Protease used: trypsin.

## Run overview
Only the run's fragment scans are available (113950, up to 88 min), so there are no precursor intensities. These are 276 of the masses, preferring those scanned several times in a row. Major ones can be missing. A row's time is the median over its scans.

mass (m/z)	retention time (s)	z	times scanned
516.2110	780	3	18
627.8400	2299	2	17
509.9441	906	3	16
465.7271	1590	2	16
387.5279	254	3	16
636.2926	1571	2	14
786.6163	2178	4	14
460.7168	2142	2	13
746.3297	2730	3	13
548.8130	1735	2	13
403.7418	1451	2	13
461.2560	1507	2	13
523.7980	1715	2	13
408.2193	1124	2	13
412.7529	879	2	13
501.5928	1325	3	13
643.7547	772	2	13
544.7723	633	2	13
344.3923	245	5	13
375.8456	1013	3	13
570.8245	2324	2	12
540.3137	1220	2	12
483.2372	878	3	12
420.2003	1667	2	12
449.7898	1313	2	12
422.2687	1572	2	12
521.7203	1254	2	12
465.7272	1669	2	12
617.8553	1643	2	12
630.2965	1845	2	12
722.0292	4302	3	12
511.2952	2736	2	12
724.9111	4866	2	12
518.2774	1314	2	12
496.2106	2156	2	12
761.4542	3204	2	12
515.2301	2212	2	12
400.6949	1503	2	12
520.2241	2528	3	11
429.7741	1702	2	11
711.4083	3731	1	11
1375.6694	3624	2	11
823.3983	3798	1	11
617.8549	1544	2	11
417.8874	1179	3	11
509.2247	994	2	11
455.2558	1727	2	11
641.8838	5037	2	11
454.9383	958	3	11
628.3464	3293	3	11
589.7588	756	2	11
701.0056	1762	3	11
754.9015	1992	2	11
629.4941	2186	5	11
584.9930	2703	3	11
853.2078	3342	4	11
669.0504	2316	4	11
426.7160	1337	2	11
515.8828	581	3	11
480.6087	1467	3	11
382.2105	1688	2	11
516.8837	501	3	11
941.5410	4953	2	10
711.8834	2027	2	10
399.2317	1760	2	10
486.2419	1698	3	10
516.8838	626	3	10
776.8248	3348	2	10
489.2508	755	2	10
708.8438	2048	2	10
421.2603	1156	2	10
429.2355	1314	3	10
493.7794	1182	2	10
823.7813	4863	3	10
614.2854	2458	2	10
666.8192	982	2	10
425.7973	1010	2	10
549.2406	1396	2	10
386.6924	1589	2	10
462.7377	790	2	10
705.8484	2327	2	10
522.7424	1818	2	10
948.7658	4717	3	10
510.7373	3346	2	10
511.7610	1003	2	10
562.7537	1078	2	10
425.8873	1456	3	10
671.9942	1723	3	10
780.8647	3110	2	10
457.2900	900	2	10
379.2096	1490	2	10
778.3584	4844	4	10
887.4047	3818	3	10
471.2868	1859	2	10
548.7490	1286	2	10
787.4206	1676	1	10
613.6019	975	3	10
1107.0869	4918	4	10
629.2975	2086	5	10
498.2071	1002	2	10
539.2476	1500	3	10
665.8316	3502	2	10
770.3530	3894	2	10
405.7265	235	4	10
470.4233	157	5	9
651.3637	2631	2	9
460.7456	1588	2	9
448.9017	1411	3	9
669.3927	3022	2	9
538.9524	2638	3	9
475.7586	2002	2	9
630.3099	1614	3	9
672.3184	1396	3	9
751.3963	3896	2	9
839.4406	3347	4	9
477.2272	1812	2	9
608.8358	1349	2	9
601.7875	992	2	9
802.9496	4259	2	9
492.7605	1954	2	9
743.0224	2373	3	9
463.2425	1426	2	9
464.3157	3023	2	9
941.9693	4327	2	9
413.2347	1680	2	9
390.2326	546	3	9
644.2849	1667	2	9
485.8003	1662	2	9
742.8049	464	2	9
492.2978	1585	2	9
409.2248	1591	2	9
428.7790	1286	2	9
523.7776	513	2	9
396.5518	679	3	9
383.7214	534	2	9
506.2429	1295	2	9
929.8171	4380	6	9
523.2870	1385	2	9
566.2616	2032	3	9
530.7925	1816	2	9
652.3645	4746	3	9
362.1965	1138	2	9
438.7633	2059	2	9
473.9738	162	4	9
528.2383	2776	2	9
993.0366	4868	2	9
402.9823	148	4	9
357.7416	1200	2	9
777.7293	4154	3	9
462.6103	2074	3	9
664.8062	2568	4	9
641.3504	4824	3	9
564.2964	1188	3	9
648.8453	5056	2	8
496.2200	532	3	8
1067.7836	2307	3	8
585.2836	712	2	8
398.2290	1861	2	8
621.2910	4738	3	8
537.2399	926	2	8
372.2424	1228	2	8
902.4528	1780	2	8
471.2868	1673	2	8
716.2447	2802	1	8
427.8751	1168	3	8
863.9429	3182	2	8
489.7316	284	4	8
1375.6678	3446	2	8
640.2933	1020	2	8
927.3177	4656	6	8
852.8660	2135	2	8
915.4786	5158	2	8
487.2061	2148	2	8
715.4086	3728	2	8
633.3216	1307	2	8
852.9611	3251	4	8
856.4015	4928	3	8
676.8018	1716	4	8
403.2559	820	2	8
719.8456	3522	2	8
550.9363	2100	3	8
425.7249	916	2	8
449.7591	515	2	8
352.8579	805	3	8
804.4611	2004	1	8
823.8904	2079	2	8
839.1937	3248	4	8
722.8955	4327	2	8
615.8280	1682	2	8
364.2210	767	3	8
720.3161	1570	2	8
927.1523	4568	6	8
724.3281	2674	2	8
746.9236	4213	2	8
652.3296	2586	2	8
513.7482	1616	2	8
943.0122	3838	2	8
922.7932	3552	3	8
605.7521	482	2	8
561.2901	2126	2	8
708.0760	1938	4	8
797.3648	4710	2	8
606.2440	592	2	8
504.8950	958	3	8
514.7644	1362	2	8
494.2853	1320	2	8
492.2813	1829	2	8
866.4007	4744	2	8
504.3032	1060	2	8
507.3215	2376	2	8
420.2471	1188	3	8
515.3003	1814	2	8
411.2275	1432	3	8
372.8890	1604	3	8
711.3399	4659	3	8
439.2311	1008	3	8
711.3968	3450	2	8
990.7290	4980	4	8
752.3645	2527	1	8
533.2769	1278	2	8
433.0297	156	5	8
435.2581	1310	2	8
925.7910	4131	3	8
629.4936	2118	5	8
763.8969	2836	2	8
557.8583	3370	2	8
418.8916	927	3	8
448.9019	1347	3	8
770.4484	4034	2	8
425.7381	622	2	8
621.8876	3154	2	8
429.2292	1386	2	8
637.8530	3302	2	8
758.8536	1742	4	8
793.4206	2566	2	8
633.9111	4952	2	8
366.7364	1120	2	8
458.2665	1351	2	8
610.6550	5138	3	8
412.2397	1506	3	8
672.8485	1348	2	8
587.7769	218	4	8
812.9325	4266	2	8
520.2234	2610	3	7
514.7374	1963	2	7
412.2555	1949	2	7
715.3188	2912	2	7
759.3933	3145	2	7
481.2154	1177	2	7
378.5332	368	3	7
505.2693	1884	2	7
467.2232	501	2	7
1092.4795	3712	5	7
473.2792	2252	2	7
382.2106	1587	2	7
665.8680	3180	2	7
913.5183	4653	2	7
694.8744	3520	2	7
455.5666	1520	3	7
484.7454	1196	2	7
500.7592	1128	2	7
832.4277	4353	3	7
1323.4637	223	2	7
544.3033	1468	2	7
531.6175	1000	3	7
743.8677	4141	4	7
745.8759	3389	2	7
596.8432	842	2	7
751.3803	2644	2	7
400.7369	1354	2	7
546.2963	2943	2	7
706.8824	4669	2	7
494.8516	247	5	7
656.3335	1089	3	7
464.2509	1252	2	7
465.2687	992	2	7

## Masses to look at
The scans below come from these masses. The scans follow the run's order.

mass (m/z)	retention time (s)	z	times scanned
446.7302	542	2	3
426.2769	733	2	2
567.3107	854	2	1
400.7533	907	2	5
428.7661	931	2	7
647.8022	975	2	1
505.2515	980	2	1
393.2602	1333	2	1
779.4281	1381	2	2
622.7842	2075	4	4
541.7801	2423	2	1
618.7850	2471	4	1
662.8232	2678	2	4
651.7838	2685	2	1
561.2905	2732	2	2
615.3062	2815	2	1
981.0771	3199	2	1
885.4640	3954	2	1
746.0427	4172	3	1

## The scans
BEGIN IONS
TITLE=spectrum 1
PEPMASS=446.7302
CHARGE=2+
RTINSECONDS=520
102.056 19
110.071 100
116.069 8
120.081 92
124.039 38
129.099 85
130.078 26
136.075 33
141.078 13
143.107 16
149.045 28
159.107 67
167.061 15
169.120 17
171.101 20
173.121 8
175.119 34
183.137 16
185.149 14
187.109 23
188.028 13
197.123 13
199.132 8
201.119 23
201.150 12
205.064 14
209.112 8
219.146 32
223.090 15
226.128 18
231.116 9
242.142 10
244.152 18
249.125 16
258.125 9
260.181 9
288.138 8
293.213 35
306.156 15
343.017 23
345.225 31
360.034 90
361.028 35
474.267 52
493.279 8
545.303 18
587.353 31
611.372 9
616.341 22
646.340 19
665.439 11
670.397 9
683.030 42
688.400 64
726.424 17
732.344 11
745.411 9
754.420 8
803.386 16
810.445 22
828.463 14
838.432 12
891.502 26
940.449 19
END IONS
Sequence: GM(+15.99)TIEGLR (highly likely)
Assignments: 102.056 = imm(E); 175.119 = y1+; 205.064 = b2+; 345.225 = y3+; 474.267 = y4+; 587.353 = y5+; 688.400 = y6+

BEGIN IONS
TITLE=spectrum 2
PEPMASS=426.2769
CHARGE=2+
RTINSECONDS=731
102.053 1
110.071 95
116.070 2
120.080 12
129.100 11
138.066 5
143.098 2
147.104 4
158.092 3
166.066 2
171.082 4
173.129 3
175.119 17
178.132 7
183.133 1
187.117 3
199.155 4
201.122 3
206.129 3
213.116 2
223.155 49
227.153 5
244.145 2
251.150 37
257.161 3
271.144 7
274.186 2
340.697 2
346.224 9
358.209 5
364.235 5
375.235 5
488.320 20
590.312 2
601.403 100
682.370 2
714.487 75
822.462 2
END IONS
Sequence: HLILTVR (more likely than not); HLIITVR (less likely)
Assignments for the leading candidate: 110.071 = imm(H); 158.092 = y1-NH3+; 173.129 = internal TV-CO; 175.119 = y1+; 201.122 = internal TV; 223.155 = a2+; 251.150 = b2+; 257.161 = y2-NH3+; 274.186 = y2+; 346.224 = b3-H2O+; 358.209 = y3-NH3+; 364.235 = b3+; 375.235 = y3+; 488.320 = y4+; 601.403 = y5+; 714.487 = y6+

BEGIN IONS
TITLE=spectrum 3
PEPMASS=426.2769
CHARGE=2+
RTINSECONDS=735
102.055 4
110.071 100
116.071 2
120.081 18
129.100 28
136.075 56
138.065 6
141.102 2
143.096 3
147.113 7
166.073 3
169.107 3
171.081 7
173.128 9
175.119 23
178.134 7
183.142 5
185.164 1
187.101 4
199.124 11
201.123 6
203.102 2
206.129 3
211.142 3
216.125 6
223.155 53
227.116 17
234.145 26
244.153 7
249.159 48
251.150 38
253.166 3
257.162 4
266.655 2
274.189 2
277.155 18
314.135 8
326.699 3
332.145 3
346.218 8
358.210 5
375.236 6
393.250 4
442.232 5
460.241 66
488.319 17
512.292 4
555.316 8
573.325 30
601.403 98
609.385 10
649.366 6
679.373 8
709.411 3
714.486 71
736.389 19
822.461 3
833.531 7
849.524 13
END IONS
Sequence: HLILTVR (more likely than not); HLIITVR (less likely)
Assignments for the leading candidate: 110.071 = imm(H); 173.128 = internal TV-CO; 175.119 = y1+; 201.123 = internal TV; 223.155 = a2+; 251.150 = b2+; 257.162 = y2-NH3+; 274.189 = y2+; 358.210 = y3-NH3+; 375.236 = y3+; 488.319 = y4+; 601.403 = y5+; 714.486 = y6+

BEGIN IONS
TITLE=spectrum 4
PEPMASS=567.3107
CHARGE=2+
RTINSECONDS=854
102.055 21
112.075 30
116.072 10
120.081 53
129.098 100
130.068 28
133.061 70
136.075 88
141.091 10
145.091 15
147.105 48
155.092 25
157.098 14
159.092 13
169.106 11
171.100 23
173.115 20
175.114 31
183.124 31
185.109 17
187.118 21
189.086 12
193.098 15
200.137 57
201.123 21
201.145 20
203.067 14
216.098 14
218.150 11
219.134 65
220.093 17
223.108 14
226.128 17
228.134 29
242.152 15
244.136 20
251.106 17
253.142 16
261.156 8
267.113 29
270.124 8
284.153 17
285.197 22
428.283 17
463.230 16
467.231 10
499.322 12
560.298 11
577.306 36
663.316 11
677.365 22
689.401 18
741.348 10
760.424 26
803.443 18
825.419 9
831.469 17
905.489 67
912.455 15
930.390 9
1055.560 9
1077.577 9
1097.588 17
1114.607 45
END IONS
Sequence: QVTNILNSSR isolated at M+2 (about even)
Assignments: 200.137 = a2+; 228.134 = b2+; 244.136 = y2-H2O+; 463.230 = y4+; 689.401 = y6+; 803.443 = y7+

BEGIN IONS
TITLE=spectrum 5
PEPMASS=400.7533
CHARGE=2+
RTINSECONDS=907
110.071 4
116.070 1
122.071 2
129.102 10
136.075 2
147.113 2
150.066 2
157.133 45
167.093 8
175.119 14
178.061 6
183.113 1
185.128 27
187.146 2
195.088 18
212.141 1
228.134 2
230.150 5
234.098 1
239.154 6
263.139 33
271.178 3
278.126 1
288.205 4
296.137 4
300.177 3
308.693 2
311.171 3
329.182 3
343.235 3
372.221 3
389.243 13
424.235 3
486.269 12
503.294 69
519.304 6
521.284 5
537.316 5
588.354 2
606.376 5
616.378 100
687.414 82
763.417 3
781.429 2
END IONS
Sequence: LAINTIR (highly likely)
Assignments: 157.133 = a2+; 175.119 = y1+; 185.128 = b2+; 228.134 = internal IN; 271.178 = y2-NH3+; 288.205 = y2+; 300.177 = y5-NH3++; 308.693 = y5++; 311.171 = internal INT-H2O; 329.182 = internal INT; 372.221 = y3-NH3+; 486.269 = y4-NH3+; 503.294 = y4+; 616.378 = y5+; 687.414 = y6+

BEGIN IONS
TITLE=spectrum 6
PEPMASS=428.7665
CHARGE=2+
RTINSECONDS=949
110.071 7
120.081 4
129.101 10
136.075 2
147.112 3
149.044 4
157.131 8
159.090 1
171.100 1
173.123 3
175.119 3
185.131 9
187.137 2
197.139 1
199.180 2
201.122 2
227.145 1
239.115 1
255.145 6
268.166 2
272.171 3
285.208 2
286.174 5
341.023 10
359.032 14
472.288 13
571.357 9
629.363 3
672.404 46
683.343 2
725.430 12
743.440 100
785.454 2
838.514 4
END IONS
Sequence: LATVTRVP (highly likely)
Assignments: 157.131 = a2+; 185.131 = b2+; 201.122 = internal TV; 268.166 = b3-H2O+; 286.174 = b3+; 472.288 = y4+; 571.357 = y5+; 672.404 = y6+; 725.430 = y7-H2O+; 743.440 = y7+

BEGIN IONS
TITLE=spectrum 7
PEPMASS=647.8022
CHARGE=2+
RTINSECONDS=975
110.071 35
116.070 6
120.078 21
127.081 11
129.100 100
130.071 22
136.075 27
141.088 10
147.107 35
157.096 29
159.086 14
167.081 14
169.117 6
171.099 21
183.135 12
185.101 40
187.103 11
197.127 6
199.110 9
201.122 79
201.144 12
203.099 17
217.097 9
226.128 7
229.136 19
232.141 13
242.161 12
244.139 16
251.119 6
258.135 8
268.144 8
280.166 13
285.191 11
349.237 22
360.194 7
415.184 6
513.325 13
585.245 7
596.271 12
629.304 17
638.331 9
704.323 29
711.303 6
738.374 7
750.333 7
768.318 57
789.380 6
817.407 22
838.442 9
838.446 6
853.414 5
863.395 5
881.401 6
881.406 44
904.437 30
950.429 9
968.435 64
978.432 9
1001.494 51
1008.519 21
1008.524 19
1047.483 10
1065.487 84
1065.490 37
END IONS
Sequence: DIPSLGDM(+15.99)NTSK isolated at M+1 (almost certain)
Assignments: 201.122 = a2+; 596.271 = y5+; 704.323 = y7-CH4SO+; 711.303 = y6+; 768.318 = y7+; 817.407 = y8-CH4SO+; 863.395 = y8-H2O+; 881.406 = y8+; 904.437 = y9-CH4SO+; 950.429 = y9-H2O+; 968.435 = y9+; 1001.494 = y10-CH4SO+; 1047.483 = y10-H2O+; 1065.487 = y10+

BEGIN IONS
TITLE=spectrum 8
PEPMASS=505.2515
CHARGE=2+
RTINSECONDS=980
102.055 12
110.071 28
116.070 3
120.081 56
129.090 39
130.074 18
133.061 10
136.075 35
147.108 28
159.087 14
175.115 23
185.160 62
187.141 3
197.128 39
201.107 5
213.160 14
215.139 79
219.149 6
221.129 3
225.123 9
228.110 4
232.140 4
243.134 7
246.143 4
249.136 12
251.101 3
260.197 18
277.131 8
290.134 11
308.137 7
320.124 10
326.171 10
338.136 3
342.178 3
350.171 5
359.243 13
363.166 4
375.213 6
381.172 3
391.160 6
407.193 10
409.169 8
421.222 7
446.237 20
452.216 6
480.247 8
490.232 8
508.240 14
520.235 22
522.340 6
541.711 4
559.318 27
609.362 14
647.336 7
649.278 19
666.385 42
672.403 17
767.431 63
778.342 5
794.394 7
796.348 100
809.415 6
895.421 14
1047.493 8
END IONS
Sequence: LVFETEDR isolated at M+1 (highly likely)
Assignments: 102.055 = imm(E); 120.081 = imm(F); 213.160 = b2+; 520.235 = y4+; 649.278 = y5+; 778.342 = y6-H2O+; 796.348 = y6+; 895.421 = y7+

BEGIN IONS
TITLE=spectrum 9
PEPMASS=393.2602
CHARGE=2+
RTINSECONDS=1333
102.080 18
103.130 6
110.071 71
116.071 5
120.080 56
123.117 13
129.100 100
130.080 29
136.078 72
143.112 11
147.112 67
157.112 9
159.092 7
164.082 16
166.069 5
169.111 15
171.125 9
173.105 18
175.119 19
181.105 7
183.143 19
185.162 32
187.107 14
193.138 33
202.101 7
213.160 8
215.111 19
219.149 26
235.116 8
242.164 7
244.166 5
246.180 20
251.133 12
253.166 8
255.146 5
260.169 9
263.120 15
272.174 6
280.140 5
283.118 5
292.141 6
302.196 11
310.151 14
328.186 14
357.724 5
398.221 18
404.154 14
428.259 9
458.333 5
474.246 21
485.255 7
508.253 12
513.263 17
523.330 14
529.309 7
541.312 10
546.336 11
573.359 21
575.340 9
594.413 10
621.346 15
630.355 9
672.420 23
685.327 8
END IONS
Sequence: IVDVLVK (almost certain)
Assignments: 129.100 = y1-H2O+; 147.112 = y1+; 185.162 = a2+; 213.160 = b2+; 246.180 = y2+; 328.186 = b3+; 458.333 = y4+; 573.359 = y5+

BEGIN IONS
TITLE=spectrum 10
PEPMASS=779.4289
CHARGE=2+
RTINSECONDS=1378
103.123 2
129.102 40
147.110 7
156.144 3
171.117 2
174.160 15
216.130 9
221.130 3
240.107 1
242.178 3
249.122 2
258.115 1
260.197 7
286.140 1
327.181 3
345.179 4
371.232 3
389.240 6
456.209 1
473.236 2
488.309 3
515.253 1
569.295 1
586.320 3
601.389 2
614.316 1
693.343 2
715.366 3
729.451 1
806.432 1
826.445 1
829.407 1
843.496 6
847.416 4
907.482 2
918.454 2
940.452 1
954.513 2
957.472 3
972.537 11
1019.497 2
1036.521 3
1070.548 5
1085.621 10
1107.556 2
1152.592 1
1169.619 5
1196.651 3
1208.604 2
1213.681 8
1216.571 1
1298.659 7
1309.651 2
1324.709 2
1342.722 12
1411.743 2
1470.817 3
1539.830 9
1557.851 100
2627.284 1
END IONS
Sequence: SKDQLEQQLVELK (almost certain)
Assignments: 129.102 = y1-H2O+; 147.110 = y1+; 260.197 = y2+; 371.232 = y3-H2O+; 389.240 = y3+; 488.309 = y4+; 601.389 = y5+; 729.451 = y6+; 829.407 = b7+; 957.472 = b8+; 1070.548 = b9+; 1152.592 = b10-NH3+; 1169.619 = b10+; 1298.659 = b11+; 1324.709 = y11-H2O+; 1342.722 = y11+; 1411.743 = b12+; 1470.817 = y12+; 1557.851 = p+

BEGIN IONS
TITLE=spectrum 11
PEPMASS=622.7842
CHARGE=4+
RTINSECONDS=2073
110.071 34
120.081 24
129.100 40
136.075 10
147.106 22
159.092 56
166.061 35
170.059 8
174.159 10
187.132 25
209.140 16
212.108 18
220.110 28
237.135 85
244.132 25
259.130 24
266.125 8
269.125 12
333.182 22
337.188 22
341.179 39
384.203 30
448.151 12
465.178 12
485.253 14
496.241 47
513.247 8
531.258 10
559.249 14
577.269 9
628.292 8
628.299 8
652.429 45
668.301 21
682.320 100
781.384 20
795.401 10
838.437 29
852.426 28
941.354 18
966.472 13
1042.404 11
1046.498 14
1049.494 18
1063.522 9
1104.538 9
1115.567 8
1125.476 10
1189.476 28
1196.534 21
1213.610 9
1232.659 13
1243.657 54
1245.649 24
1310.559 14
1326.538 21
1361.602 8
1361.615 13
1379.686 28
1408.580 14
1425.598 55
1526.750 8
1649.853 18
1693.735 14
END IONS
Sequence: VHFTPSHGWM(+15.99)NDPNGLWYDAK (highly likely); VHFTP(+15.99)SHGWMNDPNGLWYDAK (less likely)
Assignments for the leading candidate: 110.071 = imm(H); 120.081 = imm(F); 136.075 = imm(Y); 159.092 = imm(W); 209.140 = a2+; 237.135 = b2+; 269.125 = internal PNG; 333.182 = y3+; 384.203 = b3+; 465.178 = internal WYD; 485.253 = b4+; 496.241 = y4+; 682.320 = y5+; 795.401 = y6+; 852.426 = y7+; 966.472 = y8+; 1046.498 = y9-NH3+; 1049.494 = b9+; 1063.522 = y9+; 1196.534 = b10+; 1310.559 = b11+; 1361.602 = b12-CH4SO+; 1408.580 = b12-NH3+; 1425.598 = b12+; 1693.735 = b15+

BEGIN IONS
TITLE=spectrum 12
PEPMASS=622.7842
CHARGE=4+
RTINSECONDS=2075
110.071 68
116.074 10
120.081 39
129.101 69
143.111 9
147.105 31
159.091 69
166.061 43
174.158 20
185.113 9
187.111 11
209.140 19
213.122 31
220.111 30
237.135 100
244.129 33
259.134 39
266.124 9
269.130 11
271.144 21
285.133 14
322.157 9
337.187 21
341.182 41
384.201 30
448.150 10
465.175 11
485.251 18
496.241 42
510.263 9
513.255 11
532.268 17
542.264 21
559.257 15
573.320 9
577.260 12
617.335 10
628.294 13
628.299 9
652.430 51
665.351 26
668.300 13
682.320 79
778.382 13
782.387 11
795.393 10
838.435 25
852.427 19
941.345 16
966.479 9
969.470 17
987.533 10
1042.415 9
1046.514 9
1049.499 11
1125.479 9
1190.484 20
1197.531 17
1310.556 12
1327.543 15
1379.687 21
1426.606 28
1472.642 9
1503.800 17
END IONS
Same precursor as scan 11 and at about the same time. Shared peaks include that scan's b4+, b9+, b11+, y4+, y5+, y6+, y7+ and y8+.
Sequence: VHFTPSHGWM(+15.99)NDPNGLWYDAK (highly likely)
Assignments: 110.071 = imm(H); 120.081 = imm(F); 159.091 = imm(W); 209.140 = a2+; 237.135 = b2+; 384.201 = b3+; 465.175 = internal WYD; 485.251 = b4+; 496.241 = y4+; 532.268 = y9++; 682.320 = y5+; 778.382 = y6-NH3+; 795.393 = y6+; 852.427 = y7+; 966.479 = y8+; 1049.499 = b9+; 1310.556 = b11+

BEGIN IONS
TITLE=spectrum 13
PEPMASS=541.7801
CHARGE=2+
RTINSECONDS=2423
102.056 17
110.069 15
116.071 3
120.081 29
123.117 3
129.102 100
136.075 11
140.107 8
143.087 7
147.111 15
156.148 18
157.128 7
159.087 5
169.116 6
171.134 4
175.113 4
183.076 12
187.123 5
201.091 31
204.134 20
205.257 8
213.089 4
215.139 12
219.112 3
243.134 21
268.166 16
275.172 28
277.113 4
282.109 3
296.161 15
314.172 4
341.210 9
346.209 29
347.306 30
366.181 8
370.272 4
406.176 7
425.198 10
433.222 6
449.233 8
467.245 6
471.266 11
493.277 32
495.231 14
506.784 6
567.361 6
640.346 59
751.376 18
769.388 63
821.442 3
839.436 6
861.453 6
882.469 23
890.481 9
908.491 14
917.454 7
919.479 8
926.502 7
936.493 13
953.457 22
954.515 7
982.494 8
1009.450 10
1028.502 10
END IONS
Sequence: EAIEFFAAGK (almost certain)
Assignments: 102.056 = a1+; 120.081 = imm(F); 129.102 = y1-H2O+; 147.111 = y1+; 183.076 = b2-H2O+; 204.134 = y2+; 215.139 = internal IE-CO; 219.112 = internal FA; 243.134 = internal IE; 275.172 = y3+; 296.161 = b3-H2O+; 314.172 = b3+; 346.209 = y4+; 366.181 = internal FFA; 425.198 = b4-H2O+; 433.222 = y8-NH3++; 493.277 = y5+; 640.346 = y6+; 751.376 = y7-H2O+; 769.388 = y7+; 882.469 = y8+

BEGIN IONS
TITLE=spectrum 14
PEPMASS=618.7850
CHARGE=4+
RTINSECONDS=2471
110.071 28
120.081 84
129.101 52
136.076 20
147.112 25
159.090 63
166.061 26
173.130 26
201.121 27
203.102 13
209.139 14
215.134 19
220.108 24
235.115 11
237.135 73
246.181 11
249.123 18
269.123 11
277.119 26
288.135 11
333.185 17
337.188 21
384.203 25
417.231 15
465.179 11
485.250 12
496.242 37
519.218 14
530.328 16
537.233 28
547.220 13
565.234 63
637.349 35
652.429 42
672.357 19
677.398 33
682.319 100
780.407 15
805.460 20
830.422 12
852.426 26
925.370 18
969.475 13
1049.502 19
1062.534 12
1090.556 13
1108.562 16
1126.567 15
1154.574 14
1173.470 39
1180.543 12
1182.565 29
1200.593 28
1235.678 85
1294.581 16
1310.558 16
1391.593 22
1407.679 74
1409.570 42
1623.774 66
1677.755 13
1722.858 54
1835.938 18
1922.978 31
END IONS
Compared with scan 11, this peptide measures about 16.00 Da lighter. The peaks in common include that scan's b2+, b3+, b4+, b9+, y4+, y5+ and y7+. Moved by the same mass: that scan's b10+ to 1180.543, b11+ to 1294.581.
Sequence: VHFTPSHGWMNDPNGLWYDAK (almost certain)
Assignments: 110.071 = imm(H); 120.081 = imm(F); 129.101 = y1-H2O+; 136.076 = imm(Y); 147.112 = y1+; 159.090 = imm(W); 201.121 = y2-NH3+; 209.139 = a2+; 237.135 = b2+; 269.123 = internal PNG; 384.203 = b3+; 465.179 = internal WYD; 485.250 = b4+; 496.242 = y4+; 682.319 = y5+; 852.426 = y7+; 1049.502 = b9+; 1180.543 = b10+; 1294.581 = b11+; 1391.593 = b12-H2O+

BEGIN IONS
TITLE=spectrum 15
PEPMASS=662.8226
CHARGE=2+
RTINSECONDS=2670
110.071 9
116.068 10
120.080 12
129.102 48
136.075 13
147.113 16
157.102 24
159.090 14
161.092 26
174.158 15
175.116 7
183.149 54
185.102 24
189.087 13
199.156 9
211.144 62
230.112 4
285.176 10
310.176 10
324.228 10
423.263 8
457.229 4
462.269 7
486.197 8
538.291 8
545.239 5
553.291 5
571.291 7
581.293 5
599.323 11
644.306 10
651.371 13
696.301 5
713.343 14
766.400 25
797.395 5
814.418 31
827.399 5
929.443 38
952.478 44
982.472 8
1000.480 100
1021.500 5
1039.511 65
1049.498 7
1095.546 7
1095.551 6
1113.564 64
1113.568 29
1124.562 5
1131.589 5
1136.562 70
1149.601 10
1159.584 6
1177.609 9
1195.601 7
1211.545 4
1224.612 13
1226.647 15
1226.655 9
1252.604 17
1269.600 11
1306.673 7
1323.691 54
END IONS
Sequence: TSPSWDLDLYK (almost certain)
Assignments: 129.102 = y1-H2O+; 136.075 = imm(Y); 147.113 = y1+; 159.090 = imm(W); 161.092 = a2+; 189.087 = b2+; 310.176 = y2+; 423.263 = y3+; 457.229 = internal DLDL; 486.197 = internal PSWD; 538.291 = y4+; 651.371 = y5+; 766.400 = y6+; 952.478 = y7+; 1021.500 = y8-H2O+; 1039.511 = y8+; 1136.562 = y9+

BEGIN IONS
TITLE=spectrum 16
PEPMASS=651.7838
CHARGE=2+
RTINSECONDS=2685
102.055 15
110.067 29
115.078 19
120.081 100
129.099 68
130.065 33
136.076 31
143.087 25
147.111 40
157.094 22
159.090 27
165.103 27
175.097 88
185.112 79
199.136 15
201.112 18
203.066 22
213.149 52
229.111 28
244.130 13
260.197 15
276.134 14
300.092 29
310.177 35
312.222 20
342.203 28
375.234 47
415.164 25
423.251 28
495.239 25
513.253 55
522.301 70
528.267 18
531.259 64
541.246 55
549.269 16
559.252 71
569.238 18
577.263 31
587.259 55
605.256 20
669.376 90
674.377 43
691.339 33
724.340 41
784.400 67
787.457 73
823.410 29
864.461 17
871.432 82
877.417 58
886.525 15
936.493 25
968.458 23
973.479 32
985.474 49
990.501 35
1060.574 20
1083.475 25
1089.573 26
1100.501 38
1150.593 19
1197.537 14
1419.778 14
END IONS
Sequence: DSDNSDFFSLR (almost certain)
Assignments: 120.081 = imm(F); 203.066 = b2+; 375.234 = y3+; 522.301 = y4+; 669.376 = y5+; 784.400 = y6+; 871.432 = y7+; 985.474 = y8+; 1083.475 = y9-NH3+; 1100.501 = y9+
Likely also present: VIVLWTANTER [z=2] - 691.339 = y6+; 877.417 = y7+; 990.501 = y8+; 1089.573 = y9+

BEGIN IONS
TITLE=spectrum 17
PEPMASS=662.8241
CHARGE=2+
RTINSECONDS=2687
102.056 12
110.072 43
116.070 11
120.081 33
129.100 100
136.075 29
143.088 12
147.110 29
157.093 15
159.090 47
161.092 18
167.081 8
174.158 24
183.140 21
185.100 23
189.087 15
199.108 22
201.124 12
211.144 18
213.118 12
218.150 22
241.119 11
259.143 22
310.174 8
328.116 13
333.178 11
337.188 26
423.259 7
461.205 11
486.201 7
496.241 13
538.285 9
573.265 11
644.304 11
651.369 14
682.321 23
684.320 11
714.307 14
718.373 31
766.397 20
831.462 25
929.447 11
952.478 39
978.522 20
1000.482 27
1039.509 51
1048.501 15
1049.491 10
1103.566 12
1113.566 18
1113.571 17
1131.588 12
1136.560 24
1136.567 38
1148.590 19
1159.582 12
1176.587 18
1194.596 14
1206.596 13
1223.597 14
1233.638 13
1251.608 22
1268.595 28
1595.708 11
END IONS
Same precursor as scan 15 and at about the same time. The peaks in common include scan 15's y2+, y3+, y4+, y5+, y6+, y7+, y8+ and y9+.
Sequence: TSPSWDLDLYK (almost certain)
Assignments: 136.075 = imm(Y); 147.110 = y1+; 159.090 = imm(W); 161.092 = a2+; 189.087 = b2+; 310.174 = y2+; 423.259 = y3+; 486.201 = internal PSWD; 538.285 = y4+; 651.369 = y5+; 714.307 = internal PSWDLD; 766.397 = y6+; 952.478 = y7+; 1039.509 = y8+; 1136.560 = y9+; 1223.597 = y10+

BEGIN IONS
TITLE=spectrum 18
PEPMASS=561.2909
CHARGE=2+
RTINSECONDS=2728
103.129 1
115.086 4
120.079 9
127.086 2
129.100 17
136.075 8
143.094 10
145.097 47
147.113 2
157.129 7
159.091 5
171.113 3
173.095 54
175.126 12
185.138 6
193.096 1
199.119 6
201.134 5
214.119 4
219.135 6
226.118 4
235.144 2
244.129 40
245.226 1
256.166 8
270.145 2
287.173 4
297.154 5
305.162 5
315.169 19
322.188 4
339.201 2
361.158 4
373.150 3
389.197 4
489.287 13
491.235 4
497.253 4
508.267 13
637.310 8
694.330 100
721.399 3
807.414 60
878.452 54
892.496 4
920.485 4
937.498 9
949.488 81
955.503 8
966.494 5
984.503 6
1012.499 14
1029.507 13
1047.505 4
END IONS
Sequence: TAAAIGEWFR (almost certain)
Assignments: 120.079 = imm(F); 145.097 = a2+; 159.091 = imm(W); 171.113 = internal IG; 173.095 = b2+; 214.119 = internal AAA; 226.118 = b3-H2O+; 244.129 = b3+; 256.166 = internal AAI; 287.173 = a4+; 297.154 = b4-H2O+; 305.162 = y2-NH3+; 315.169 = b4+; 322.188 = y2+; 373.150 = internal GEW; 508.267 = y3+; 637.310 = y4+; 694.330 = y5+; 807.414 = y6+; 878.452 = y7+; 949.488 = y8+

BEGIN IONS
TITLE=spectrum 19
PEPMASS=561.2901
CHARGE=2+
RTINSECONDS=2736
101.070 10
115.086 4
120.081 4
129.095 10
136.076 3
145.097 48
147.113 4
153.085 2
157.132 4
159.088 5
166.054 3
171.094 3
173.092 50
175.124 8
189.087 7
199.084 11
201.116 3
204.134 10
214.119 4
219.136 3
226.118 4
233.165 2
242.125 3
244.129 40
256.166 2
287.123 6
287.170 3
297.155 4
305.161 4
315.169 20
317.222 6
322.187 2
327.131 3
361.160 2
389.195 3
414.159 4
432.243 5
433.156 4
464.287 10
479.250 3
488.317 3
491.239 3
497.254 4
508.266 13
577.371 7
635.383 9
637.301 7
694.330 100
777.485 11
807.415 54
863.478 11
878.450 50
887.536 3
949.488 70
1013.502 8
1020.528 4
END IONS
Same precursor as scan 18 and at about the same time. Shared peaks include scan 18's b3+, b4+, y2+, y3+, y5+, y6+, y7+ and y8+.
Sequence: TAAAIGEWFR (almost certain)
Assignments: 120.081 = imm(F); 145.097 = a2+; 173.092 = b2+; 214.119 = internal AAA; 226.118 = b3-H2O+; 244.129 = b3+; 256.166 = internal AAI; 287.170 = a4+; 297.155 = b4-H2O+; 305.161 = y2-NH3+; 315.169 = b4+; 322.187 = y2+; 491.239 = y3-NH3+; 508.266 = y3+; 694.330 = y5+; 807.415 = y6+; 878.450 = y7+; 949.488 = y8+; 1020.528 = y9+

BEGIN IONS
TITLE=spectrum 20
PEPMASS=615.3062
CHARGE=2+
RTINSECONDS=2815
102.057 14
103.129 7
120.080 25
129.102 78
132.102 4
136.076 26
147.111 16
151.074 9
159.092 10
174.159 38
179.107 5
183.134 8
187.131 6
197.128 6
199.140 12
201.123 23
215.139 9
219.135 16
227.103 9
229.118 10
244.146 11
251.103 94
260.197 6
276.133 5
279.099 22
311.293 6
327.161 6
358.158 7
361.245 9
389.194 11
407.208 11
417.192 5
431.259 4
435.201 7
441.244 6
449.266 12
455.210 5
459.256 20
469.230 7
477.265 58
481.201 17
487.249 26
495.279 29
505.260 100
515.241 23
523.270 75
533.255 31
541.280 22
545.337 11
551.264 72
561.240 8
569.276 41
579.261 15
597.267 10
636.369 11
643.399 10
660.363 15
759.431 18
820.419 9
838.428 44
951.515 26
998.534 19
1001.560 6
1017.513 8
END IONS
Sequence: DYLSDFQTLK (highly likely)
Assignments: 120.080 = imm(F); 129.102 = y1-H2O+; 136.076 = imm(Y); 147.111 = y1+; 251.103 = a2+; 260.197 = y2+; 279.099 = b2+; 361.245 = y3+; 636.369 = y5+; 820.419 = y7-H2O+; 838.428 = y7+; 951.515 = y8+

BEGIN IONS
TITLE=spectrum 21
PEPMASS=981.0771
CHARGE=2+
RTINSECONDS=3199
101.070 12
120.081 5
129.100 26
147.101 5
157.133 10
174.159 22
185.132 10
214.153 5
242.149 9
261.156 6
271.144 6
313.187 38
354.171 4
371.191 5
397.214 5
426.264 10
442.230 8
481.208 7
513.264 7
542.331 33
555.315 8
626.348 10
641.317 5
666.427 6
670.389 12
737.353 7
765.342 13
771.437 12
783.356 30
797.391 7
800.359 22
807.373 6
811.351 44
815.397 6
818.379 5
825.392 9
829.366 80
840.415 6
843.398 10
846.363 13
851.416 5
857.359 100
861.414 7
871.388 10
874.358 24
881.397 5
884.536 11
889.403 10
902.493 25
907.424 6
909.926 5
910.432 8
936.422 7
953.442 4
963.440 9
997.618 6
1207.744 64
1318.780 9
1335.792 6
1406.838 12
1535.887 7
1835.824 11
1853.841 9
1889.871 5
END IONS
Sequence: AIQIEAQPIILTGAPAINK (almost certain)
Assignments: 101.070 = imm(Q); 157.133 = a2+; 261.156 = y2+; 313.187 = b3+; 371.191 = internal QIE; 442.230 = internal QIEA; 542.331 = y5+; 555.315 = b5+; 626.348 = b6+; 670.389 = y7+; 771.437 = y8+; 1207.744 = y12+; 1318.780 = y13-NH3+; 1335.792 = y13+; 1406.838 = y14+; 1535.887 = y15+

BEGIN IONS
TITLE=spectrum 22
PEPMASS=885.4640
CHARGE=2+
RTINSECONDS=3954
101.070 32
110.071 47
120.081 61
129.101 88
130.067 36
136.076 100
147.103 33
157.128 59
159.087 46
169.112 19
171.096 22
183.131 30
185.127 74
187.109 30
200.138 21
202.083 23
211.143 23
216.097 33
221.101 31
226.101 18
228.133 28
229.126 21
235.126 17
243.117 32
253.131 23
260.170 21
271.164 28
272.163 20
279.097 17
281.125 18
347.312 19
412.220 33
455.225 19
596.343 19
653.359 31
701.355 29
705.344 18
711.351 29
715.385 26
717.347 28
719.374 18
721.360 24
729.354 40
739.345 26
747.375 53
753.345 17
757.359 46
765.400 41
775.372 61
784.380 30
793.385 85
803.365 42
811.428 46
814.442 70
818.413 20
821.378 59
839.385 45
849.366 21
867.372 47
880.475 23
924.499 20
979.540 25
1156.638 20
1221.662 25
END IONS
Sequence: ALSQPSNLLQLNVGNAM (less likely)
Assignments: 101.070 = imm(Q); 185.127 = b2+; 272.163 = b3+; 811.428 = b8+; 924.499 = b9+

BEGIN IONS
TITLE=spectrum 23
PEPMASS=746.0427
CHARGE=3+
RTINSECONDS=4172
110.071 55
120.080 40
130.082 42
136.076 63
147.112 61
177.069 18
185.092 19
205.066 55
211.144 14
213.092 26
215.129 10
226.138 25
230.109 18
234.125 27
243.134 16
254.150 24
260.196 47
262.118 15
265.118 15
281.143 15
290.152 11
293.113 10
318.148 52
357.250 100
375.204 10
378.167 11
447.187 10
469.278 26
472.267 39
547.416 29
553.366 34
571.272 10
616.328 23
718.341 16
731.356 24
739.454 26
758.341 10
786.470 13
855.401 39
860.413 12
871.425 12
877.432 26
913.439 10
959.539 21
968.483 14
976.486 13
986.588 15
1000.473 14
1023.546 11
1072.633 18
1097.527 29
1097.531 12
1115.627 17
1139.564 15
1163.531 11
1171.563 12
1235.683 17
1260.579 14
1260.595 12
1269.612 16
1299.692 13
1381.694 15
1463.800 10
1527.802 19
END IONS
Sequence: M(+15.99)GLEYVDLYLM(+15.99)HWPVPLK (almost certain)
Assignments: 110.071 = imm(H); 136.076 = imm(Y); 147.112 = y1+; 177.069 = a2+; 205.066 = b2+; 254.150 = b3-CH4SO+; 260.196 = y2+; 290.152 = a3+; 318.148 = b3+; 357.250 = y3+; 378.167 = internal YVD; 447.187 = b4+; 553.366 = y5+; 739.454 = y6+; 1023.546 = y8+; 1072.633 = y9-CH4SO+; 1299.692 = y10+; 1463.800 = y12-CH4SO+; 1527.802 = y12+

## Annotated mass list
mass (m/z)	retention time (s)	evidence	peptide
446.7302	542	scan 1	GM(+15.99)TIEGLR
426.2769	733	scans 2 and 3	HLILTVR (I or L uncertain)
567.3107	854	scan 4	QVTNILNSSR isolated at M+2 (only a guess)
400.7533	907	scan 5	LAINTIR
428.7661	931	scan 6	LATVTRVP
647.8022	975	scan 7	DIPSLGDM(+15.99)NTSK isolated at M+1
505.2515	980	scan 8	LVFETEDR isolated at M+1
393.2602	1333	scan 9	IVDVLVK
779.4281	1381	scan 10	SKDQLEQQLVELK
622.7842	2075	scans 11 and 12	VHFTPSHGWM(+15.99)NDPNGLWYDAK (site uncertain)
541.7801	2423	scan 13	EAIEFFAAGK
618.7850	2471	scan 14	VHFTPSHGWMNDPNGLWYDAK
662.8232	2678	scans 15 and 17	TSPSWDLDLYK
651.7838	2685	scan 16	DSDNSDFFSLR
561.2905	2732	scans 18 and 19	TAAAIGEWFR
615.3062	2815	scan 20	DYLSDFQTLK
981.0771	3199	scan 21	AIQIEAQPIILTGAPAINK
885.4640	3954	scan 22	ALSQPSNLLQLNVGNAM (only a guess)
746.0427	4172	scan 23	M(+15.99)GLEYVDLYLM(+15.99)HWPVPLK